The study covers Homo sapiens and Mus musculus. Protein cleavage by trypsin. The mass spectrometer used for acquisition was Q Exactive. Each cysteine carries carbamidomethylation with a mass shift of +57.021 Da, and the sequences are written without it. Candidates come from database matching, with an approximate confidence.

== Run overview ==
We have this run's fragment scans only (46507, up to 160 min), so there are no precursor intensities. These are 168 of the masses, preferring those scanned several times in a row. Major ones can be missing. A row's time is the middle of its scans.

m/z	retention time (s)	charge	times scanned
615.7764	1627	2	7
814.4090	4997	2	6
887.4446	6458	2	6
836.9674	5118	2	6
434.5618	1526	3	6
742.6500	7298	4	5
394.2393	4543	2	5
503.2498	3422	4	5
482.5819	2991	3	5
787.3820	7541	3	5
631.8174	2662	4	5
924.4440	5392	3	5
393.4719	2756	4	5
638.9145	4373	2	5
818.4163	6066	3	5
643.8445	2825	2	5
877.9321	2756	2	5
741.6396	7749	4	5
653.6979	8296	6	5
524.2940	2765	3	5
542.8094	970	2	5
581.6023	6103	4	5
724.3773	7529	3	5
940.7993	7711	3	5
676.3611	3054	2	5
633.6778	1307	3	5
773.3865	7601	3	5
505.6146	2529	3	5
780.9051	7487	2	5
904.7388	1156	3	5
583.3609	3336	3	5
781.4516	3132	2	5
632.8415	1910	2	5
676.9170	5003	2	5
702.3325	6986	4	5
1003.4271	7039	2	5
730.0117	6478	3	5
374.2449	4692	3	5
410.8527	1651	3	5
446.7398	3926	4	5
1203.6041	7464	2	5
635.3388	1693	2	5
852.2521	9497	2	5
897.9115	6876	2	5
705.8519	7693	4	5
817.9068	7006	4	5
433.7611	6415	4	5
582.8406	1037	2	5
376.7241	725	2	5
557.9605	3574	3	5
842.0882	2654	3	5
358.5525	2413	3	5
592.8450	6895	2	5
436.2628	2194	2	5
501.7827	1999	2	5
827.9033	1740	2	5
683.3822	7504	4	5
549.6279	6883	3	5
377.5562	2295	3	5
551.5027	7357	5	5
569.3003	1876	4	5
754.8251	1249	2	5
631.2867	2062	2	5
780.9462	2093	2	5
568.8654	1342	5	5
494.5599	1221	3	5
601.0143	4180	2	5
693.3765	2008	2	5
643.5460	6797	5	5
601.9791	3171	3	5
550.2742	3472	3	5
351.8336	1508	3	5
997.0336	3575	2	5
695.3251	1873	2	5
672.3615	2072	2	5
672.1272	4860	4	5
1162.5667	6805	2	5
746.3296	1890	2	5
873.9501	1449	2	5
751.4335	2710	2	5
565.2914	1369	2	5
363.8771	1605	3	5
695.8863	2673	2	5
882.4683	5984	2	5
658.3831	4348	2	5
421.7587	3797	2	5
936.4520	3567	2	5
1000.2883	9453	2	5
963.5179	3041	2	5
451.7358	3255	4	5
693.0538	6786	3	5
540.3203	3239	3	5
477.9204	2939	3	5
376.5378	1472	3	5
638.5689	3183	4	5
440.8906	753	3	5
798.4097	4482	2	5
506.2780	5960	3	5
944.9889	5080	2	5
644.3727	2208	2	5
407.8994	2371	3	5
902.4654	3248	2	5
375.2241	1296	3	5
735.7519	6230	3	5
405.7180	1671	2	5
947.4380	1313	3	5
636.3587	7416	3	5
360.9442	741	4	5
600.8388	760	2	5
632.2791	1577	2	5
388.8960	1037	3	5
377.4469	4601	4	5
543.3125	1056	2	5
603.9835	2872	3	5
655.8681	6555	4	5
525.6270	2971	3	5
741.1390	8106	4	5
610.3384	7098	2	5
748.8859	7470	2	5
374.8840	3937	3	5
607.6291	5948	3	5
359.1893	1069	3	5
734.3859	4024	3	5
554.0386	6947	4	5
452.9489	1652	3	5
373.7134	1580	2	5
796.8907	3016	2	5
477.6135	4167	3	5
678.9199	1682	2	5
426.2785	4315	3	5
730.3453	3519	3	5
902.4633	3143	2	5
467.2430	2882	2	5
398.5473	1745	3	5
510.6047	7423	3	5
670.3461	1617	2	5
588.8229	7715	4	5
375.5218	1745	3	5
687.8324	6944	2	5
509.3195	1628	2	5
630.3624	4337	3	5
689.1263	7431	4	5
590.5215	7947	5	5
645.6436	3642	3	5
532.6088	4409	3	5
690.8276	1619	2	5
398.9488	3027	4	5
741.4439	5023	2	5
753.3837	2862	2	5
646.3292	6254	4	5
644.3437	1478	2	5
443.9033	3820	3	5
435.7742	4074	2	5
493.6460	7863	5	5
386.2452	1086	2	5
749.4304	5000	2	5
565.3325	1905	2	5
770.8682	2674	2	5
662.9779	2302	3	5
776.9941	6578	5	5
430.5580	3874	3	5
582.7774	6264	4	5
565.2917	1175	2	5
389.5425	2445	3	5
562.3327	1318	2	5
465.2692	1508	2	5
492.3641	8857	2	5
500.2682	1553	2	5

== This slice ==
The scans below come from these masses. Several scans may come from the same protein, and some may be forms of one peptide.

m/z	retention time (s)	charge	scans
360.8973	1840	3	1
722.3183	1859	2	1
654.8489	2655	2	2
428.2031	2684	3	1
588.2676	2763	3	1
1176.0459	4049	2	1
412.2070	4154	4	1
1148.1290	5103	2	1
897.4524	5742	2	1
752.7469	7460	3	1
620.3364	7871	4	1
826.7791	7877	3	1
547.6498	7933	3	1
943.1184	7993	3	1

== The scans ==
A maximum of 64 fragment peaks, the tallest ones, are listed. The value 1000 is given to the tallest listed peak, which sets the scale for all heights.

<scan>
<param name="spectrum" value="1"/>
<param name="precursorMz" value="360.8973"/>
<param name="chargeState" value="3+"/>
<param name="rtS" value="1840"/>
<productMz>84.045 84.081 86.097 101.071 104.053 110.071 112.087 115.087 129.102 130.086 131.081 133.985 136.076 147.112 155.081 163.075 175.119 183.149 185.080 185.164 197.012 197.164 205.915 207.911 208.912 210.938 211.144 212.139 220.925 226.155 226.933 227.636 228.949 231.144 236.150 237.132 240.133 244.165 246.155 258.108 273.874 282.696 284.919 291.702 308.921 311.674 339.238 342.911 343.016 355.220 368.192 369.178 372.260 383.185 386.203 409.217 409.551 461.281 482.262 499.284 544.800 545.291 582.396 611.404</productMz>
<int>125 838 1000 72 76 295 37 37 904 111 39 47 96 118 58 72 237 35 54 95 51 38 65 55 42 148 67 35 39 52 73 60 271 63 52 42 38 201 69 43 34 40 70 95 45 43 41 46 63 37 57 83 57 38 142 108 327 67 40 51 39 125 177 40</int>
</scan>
Annotated peaks: 147.11 -> y1, 244.17 -> y2, 372.26 -> y3, 582.40 -> y5, 291.70 -> y5 2+, 386.20 -> b3, 499.28 -> b4, 129.10 -> y1-H2O, 130.09 -> y1-NH3, 226.16 -> y2-H2O, 240.13 -> b2-H2O, 368.19 -> b3-H2O, 369.18 -> b3-NH3, 482.26 -> b4-NH3, 339.24 -> int PLK, 84.05 -> imm E-H2O, 84.08 -> imm K-NH3, 86.10 -> imm L/I, 101.07 -> imm Q
Top hit: KEQIPLKPK
P(correct): 99%
Protein: Translation initiation factor IF-2, mitochondrial (MTIF2, P46199)

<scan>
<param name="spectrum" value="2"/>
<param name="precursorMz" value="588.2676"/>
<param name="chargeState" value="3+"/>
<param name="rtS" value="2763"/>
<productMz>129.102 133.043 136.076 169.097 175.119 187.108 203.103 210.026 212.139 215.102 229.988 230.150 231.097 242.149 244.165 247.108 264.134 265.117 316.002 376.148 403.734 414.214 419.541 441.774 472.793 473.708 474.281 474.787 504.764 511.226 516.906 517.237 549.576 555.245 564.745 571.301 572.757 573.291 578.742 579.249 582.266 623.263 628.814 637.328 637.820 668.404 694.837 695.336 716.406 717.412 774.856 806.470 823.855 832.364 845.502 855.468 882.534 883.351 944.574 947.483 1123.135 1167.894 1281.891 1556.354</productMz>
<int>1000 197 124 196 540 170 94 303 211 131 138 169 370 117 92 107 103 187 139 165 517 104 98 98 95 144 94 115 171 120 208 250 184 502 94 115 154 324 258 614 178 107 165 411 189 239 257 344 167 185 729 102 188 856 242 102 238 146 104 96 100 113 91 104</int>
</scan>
Annotated peaks: 175.12 -> y1, 806.47 -> y6, 403.73 -> y6 2+, 504.76 -> y8 2+, 573.29 -> y9 2+, 637.33 -> y10 2+, 694.84 -> y11 2+, 774.86 -> y12 2+, 516.91 -> y12 3+, 832.36 -> y13 2+, 555.25 -> y13 3+, 215.10 -> b2, 628.81 -> y10-NH3 2+, 823.86 -> y13-NH3 2+, 187.11 -> a2, 582.27 -> prec-H2O 3+, 133.04 -> imm C(cam), 136.08 -> imm Y, 517.24 -> y12 3+ M+1, 695.34 -> y11 2+ M+1
Top hit: VDCDQHSDIAQRYR
P(correct): 99%
Protein: Endoplasmic reticulum resident protein 44 (ERP44, Q9BS26)

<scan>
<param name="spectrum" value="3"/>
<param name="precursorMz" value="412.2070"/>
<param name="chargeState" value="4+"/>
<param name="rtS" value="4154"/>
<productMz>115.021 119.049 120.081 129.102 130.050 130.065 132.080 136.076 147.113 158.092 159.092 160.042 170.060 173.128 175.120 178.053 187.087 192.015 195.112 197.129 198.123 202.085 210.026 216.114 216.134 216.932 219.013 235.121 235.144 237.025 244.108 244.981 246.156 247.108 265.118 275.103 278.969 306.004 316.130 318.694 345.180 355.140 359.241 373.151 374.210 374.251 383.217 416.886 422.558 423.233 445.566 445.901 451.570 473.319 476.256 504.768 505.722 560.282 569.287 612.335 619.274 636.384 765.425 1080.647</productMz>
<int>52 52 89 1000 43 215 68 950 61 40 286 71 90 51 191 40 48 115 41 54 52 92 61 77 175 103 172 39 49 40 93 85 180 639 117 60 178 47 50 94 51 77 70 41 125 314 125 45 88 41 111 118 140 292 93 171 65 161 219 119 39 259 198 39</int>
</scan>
Annotated peaks: -
Top hit: no peptide assigned

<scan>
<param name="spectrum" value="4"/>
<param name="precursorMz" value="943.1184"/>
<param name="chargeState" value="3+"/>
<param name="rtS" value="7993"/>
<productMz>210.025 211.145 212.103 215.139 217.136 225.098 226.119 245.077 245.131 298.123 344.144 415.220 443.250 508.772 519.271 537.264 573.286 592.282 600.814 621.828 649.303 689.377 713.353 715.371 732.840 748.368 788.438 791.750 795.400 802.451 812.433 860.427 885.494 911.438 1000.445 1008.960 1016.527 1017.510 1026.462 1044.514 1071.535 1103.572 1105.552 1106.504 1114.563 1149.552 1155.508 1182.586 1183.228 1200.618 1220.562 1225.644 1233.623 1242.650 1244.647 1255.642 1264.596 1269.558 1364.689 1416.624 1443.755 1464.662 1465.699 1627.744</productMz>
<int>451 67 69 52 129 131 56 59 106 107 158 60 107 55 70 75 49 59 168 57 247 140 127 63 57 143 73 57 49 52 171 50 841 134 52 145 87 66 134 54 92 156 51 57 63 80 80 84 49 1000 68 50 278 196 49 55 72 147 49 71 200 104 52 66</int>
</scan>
Annotated peaks: 519.27 -> y4, 689.38 -> y6, 788.44 -> y7, 885.49 -> y8, 443.25 -> y8 2+, 1016.53 -> y9, 508.77 -> y9 2+, 1103.57 -> y10, 1200.62 -> y11, 600.81 -> y11 2+, 245.13 -> b2, 1149.55 -> b10, 1264.60 -> b11, 1464.66 -> b13, 732.84 -> b13 2+, 1627.74 -> b14, 1182.59 -> y11-H2O, 217.14 -> a2, 215.14 -> int TI, 245.08 -> int DE
Top hit: LMFDENGKTIDEAYPSMPVGITGWR
P(correct): 90%
Protein: Translation initiation factor IF-2, mitochondrial (MTIF2, P46199)

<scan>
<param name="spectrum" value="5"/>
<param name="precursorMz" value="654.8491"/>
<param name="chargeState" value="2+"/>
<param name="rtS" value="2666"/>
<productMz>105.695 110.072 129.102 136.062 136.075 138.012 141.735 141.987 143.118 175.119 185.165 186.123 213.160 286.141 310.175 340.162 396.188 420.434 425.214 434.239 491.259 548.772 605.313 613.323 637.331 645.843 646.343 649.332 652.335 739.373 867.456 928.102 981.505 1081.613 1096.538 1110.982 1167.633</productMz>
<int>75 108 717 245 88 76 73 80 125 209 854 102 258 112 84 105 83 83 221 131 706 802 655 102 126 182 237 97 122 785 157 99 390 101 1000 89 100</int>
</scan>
Annotated peaks: 175.12 -> y1, 425.21 -> y3, 652.34 -> y5, 739.37 -> y6, 434.24 -> y7 2+, 981.51 -> y9, 491.26 -> y9 2+, 1096.54 -> y10, 548.77 -> y10 2+, 605.31 -> y11 2+, 213.16 -> b2, 310.18 -> b3-H2O, 185.17 -> a2, 645.84 -> prec-H2O 2+, 186.12 -> int GK, 286.14 -> int LDG, 136.08 -> imm Y, 646.34 -> prec-H2O 2+ M+1
Top hit: VLDGGKSQVSYR
P(correct): 99%
Protein: Integrin beta-4 (ITGB4, P16144)

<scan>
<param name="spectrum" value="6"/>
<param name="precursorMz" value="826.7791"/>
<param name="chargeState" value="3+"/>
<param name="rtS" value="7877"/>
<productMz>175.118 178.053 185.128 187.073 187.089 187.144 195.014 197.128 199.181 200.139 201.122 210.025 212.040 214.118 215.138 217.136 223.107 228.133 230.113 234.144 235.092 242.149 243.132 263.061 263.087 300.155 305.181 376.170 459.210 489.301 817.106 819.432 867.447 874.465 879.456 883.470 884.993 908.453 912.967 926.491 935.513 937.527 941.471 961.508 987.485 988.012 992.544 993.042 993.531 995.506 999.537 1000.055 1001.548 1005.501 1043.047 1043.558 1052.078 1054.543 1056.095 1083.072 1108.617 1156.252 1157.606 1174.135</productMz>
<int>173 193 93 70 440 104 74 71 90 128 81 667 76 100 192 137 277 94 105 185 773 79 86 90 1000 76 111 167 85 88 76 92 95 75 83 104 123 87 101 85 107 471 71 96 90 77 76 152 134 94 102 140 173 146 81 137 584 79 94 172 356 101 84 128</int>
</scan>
Annotated peaks: 234.14 -> y2, 305.18 -> y3, 489.30 -> y5, 937.53 -> y17 2+, 1001.55 -> y18 2+, 1052.08 -> y19 2+, 1108.62 -> y20 2+, 1174.14 -> y21 2+, 263.09 -> b2, 376.17 -> b3, 995.51 -> b17 2+, 201.12 -> y4-NH3 2+, 992.54 -> y18-H2O 2+, 993.04 -> y18-NH3 2+, 1043.56 -> y19-NH3 2+, 459.21 -> b4-H2O, 235.09 -> a2, 185.13 -> int LA, 187.14 -> int IT-CO, 197.13 -> int IT-H2O, 200.14 -> int AK, 215.14 -> int IT, 230.11 -> int TQ, 242.15 -> int QL, 243.13 -> int EL
Top hit: MMITQGNMQLKELEKTLALAKS
P(correct): 90%
Protein: LYR motif-containing protein 2 (LYRM2, Q9NU23)

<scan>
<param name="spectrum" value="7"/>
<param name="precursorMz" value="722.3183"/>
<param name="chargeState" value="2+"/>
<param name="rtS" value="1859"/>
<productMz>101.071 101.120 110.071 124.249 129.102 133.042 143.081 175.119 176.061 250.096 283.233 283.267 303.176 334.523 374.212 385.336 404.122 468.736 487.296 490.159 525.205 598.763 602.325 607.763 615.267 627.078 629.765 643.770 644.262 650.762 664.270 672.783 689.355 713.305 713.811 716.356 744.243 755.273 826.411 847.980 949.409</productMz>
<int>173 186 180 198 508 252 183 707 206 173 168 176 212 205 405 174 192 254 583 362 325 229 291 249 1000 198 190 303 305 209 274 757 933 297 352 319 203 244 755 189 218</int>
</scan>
Compared with scan 2, the neutral mass is about 319.16 Da lighter. The peaks in common include that scan's y1. Shifted by that mass, divided by the ion's charge: that scan's y12 2+ to 615.27 (y10 2+ here), y13 2+ to 672.78 (y11 2+ here).
Annotated peaks: 175.12 -> y1, 303.18 -> y2, 374.21 -> y3, 487.30 -> y4, 602.33 -> y5, 689.36 -> y6, 826.41 -> y7, 615.27 -> y10 2+, 672.78 -> y11 2+, 490.16 -> b4, 755.27 -> b6, 468.74 -> y8-H2O 2+, 664.27 -> y11-NH3 2+, 713.31 -> prec-H2O 2+, 404.12 -> int CDQ, 101.07 -> imm Q, 110.07 -> imm H, 133.04 -> imm C(cam), 713.81 -> prec-H2O 2+ M+1
Top hit: VDCDQHSDIAQR
P(correct): 99%
Protein: Endoplasmic reticulum resident protein 44 (ERP44, Q9BS26)

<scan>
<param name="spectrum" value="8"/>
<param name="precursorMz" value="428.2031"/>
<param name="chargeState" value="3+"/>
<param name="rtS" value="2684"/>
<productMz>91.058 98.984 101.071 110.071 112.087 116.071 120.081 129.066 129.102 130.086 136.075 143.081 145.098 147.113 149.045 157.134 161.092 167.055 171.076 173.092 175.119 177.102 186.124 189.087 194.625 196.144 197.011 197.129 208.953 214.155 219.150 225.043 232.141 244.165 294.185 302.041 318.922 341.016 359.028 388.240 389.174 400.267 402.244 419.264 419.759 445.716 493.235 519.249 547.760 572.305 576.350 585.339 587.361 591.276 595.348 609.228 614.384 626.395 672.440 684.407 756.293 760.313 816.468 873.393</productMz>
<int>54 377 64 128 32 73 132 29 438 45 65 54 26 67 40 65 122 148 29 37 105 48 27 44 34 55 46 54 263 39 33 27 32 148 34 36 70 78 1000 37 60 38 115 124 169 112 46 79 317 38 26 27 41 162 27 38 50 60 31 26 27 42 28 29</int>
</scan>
Annotated peaks: 175.12 -> y1, 232.14 -> y2, 388.24 -> y3, 194.63 -> y3 2+, 389.17 -> y6 2+, 445.72 -> y7 2+, 519.25 -> y8 2+, 547.76 -> y9 2+, 591.28 -> y10 2+, 189.09 -> b2, 760.31 -> y6-NH3, 873.39 -> y7-NH3, 171.08 -> b2-H2O, 161.09 -> a2, 112.09 -> imm R-NH3, 120.08 -> imm F
Top hit: TSGFLCNDRGR
P(correct): 99%
Protein: Integrin beta-4 (ITGB4, P16144)

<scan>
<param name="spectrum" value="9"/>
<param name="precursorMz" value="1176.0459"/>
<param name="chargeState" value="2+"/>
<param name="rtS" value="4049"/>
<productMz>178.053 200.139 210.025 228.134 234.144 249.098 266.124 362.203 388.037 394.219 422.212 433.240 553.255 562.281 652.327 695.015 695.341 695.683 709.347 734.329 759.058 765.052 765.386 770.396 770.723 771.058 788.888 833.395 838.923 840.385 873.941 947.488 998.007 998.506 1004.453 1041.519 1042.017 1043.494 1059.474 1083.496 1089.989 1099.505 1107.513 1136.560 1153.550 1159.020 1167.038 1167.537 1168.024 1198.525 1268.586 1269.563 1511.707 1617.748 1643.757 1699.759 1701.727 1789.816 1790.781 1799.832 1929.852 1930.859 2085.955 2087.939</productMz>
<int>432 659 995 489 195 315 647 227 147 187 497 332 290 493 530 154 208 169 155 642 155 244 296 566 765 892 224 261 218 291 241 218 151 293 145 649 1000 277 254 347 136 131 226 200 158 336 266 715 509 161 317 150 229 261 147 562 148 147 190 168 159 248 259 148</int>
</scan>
Annotated peaks: 234.14 -> y2, 362.20 -> y3, 433.24 -> y4, 562.28 -> y5, 734.33 -> y7, 833.40 -> y8, 1083.50 -> y10, 1198.53 -> y11, 1511.71 -> y14, 1699.76 -> y16, 1929.85 -> y18, 2085.96 -> y20, 1043.49 -> y20 2+, 1107.51 -> y21 2+, 266.12 -> b2, 422.21 -> b4, 553.26 -> b5, 652.33 -> b6, 709.35 -> b7, 840.39 -> b8, 1153.55 -> b11, 1268.59 -> b12, 1617.75 -> b15, 1789.82 -> b17, 1059.47 -> b20 2+, 249.10 -> b2-NH3, 394.22 -> a4, 1167.04 -> prec-H2O 2+, 1167.54 -> prec-NH3 2+, 1930.86 -> y18 M+1
Top hit: HQGVMVGMGQKDSYVGDEAQSK
P(correct): 99%
Protein: Actin, cytoplasmic 2 (ACTG1, P63261) (or a close relative)

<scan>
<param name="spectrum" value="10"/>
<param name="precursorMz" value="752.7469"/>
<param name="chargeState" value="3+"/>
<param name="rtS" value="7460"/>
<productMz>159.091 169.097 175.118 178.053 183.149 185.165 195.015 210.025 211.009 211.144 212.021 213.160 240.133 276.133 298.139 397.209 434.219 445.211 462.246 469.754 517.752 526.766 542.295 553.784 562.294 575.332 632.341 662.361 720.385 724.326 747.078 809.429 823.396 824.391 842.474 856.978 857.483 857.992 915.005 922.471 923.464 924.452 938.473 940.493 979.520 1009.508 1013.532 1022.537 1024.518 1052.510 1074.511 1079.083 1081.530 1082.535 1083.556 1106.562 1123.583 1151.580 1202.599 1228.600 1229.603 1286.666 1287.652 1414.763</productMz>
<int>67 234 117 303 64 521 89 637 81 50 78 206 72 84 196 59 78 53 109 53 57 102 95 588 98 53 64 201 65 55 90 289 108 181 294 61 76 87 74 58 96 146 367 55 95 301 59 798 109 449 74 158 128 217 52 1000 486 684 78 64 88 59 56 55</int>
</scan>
Annotated peaks: 632.34 -> y5, 842.47 -> y7, 856.98 -> y15 2+, 1022.54 -> y18 2+, 1079.08 -> y19 2+, 213.16 -> b2, 1286.67 -> b12, 1414.76 -> b13, 1013.53 -> y18-H2O 2+, 185.17 -> a2, 747.08 -> prec-NH3 3+, 397.21 -> int PLGE, 159.09 -> imm W, 857.48 -> y15 2+ M+1, 857.99 -> y15 2+ M+2
Top hit: VLSEDAIRTATEKPLGELWK
P(correct): 90%
Protein: Thymidylate kinase (DTYMK, P23919)
Likely also present: AGGPGLERGEAGVPAEFSIWTR (3+), giving 175.12 -> y1, 462.25 -> y3, 575.33 -> y4, 662.36 -> y5, 809.43 -> y6, 924.45 -> b10, 938.47 -> y7, 1009.51 -> y8, 1052.51 -> b12, 1106.56 -> y9, 1151.58 -> b13

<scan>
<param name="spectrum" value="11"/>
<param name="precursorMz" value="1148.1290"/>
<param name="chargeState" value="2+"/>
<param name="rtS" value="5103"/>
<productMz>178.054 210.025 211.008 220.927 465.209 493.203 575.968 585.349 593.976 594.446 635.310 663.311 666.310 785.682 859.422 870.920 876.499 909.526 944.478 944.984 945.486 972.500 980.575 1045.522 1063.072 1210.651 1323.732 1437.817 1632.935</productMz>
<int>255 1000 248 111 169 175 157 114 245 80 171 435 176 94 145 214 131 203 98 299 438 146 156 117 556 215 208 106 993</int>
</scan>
Annotated peaks: 585.35 -> y5, 909.53 -> y8, 980.58 -> y9, 1210.65 -> y11, 1323.73 -> y12, 1632.94 -> y15, 1063.07 -> y19 2+, 663.31 -> b6, 859.42 -> b8, 972.50 -> b9, 876.50 -> y16-H2O 2+, 635.31 -> a6, 493.20 -> int PEEH
Top hit: VAPEEHPVLLTEAPLNPKANR
P(correct): 90%
Protein: Actin, cytoplasmic 2 (ACTG1, P63261) (or a close relative)

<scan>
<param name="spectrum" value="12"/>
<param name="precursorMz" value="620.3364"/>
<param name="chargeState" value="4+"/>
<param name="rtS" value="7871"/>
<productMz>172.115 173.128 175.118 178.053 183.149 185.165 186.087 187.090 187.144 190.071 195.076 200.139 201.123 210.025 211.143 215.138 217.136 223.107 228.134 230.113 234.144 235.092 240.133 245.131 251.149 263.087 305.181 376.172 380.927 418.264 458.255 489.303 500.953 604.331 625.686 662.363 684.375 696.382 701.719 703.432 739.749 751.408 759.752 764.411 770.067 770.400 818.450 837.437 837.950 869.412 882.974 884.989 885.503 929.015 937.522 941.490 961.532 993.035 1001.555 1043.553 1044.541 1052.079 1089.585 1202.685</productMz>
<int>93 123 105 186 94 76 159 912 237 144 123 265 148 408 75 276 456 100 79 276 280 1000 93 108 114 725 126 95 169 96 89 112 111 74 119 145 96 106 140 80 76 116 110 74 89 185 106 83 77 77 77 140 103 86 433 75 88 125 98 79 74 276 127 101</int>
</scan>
The same neutral mass as scan 6, at another charge and at about the same time. The peaks in common include scan 6's b2, b3, y2, y3, y5, y17 2+, y18 2+ and y19 2+.
Annotated peaks: 234.14 -> y2, 305.18 -> y3, 418.26 -> y4, 489.30 -> y5, 703.43 -> y7, 1202.69 -> y11, 937.52 -> y17 2+, 1001.56 -> y18 2+, 1052.08 -> y19 2+, 701.72 -> y19 3+, 263.09 -> b2, 376.17 -> b3, 201.12 -> y4-NH3 2+, 929.02 -> y17-NH3 2+, 993.04 -> y18-NH3 2+, 1043.55 -> y19-NH3 2+, 235.09 -> a2
Top hit: MMITQGNMQLKELEKTLALAKS
P(correct): 90%
Protein: LYR motif-containing protein 2 (LYRM2, Q9NU23)

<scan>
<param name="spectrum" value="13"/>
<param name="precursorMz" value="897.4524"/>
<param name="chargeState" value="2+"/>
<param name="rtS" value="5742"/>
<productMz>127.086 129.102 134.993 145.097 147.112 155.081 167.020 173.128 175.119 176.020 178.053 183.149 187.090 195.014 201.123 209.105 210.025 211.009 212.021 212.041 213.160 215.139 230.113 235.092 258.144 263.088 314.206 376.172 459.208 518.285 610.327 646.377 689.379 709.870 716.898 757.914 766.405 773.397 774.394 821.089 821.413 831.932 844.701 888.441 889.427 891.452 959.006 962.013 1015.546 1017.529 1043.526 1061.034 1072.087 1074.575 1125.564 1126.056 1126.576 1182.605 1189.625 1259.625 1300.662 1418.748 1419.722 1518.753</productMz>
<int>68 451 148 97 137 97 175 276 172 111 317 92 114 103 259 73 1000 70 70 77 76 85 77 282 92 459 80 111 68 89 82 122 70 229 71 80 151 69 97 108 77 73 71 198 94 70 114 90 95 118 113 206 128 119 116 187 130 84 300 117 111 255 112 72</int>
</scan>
Compared with scan 6, this peptide measures about 684.43 Da lighter. Shared peaks include that scan's b2 and b3. Shifted by that mass, divided by the ion's charge: scan 6's y19 2+ to 709.87 (y12 2+ here), y20 2+ to 766.41 (y13 2+ here), y21 2+ to 831.93 (y14 2+ here).
Annotated peaks: 147.11 -> y1, 518.29 -> y4, 646.38 -> y5, 1189.63 -> y10, 1418.75 -> y12, 709.87 -> y12 2+, 766.41 -> y13 2+, 831.93 -> y14 2+, 263.09 -> b2, 376.17 -> b3, 1518.75 -> b13, 129.10 -> y1-H2O, 258.14 -> y2-H2O, 1300.66 -> y11-NH3, 459.21 -> b4-H2O, 235.09 -> a2, 888.44 -> prec-H2O 2+
Top hit: MMITQGNMQLKELEK
P(correct): 99%
Protein: LYR motif-containing protein 2 (LYRM2, Q9NU23)

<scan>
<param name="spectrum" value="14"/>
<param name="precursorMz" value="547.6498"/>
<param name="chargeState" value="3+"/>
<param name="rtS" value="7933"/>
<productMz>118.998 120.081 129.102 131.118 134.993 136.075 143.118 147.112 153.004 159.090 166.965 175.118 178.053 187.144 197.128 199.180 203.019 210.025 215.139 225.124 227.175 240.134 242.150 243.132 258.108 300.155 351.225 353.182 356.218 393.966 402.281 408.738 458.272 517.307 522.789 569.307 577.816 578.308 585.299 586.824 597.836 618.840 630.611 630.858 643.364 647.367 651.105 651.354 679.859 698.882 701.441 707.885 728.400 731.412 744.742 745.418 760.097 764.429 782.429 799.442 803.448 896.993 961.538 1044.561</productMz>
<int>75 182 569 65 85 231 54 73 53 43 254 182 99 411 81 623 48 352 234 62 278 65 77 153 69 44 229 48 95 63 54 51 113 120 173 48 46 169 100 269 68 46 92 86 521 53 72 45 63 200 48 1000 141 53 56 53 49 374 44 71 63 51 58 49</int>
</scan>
Annotated peaks: 175.12 -> y1, 701.44 -> y6, 351.23 -> y6 2+, 408.74 -> y7 2+, 458.27 -> y8 2+, 522.79 -> y9 2+, 586.82 -> y10 2+, 643.36 -> y11 2+, 707.89 -> y12 2+, 764.43 -> y13 2+, 227.18 -> b2, 356.22 -> b3, 799.44 -> y7-NH3, 577.82 -> y10-H2O 2+, 578.31 -> y10-NH3 2+, 698.88 -> y12-H2O 2+, 199.18 -> a2, 215.14 -> int LE-CO, 225.12 -> int LE-H2O, 242.15 -> int LQ, 243.13 -> int LE, 258.11 -> int QE
Top hit: LLELQEVDSLLRGR
P(correct): 99%
Protein: Integrin beta-4 (ITGB4, P16144)

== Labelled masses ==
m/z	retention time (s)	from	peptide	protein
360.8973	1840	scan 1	KEQIPLKPK	MTIF2
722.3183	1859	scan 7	VDCDQHSDIAQR	ERP44
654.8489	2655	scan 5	VLDGGKSQVSYR	ITGB4
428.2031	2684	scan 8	TSGFLCNDRGR	ITGB4
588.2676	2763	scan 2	VDCDQHSDIAQRYR	ERP44
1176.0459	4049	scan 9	HQGVMVGMGQKDSYVGDEAQSK	ACTG1 (or a close relative)
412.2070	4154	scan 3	unlabelled	-
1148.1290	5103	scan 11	VAPEEHPVLLTEAPLNPKANR	ACTG1 (or a close relative)
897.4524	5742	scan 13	MMITQGNMQLKELEK	LYRM2
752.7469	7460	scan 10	VLSEDAIRTATEKPLGELWK	DTYMK
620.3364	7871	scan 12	MMITQGNMQLKELEKTLALAKS	LYRM2
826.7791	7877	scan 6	MMITQGNMQLKELEKTLALAKS	LYRM2
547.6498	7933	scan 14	LLELQEVDSLLRGR	ITGB4
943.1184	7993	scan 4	LMFDENGKTIDEAYPSMPVGITGWR	MTIF2

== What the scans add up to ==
- Scans 1 and 4: 2 peptides of Translation initiation factor IF-2, mitochondrial (MTIF2, P46199). These scans cover residues 398-422 and 498-506 of its 727 residues.
- Scans 2 and 7: 2 peptides of Endoplasmic reticulum resident protein 44 (ERP44, Q9BS26). These scans cover residues 90-103 of its 406 residues.
- Scans 5, 8 and 14: 3 peptides of Integrin beta-4 (ITGB4, P16144). These scans cover residues 546-556, 1016-1027 and 1061-1074 of its 1822 residues.
- Scans 6, 12 and 13: 2 peptides of LYR motif-containing protein 2 (LYRM2, Q9NU23). These scans cover residues 67-88 of its 88 residues.
- Scans 9 and 11: 2 peptides of Actin, cytoplasmic 2 (ACTG1, P63261). These scans cover residues 40-61 and 96-116 of its 375 residues. Each could also come from a close relative.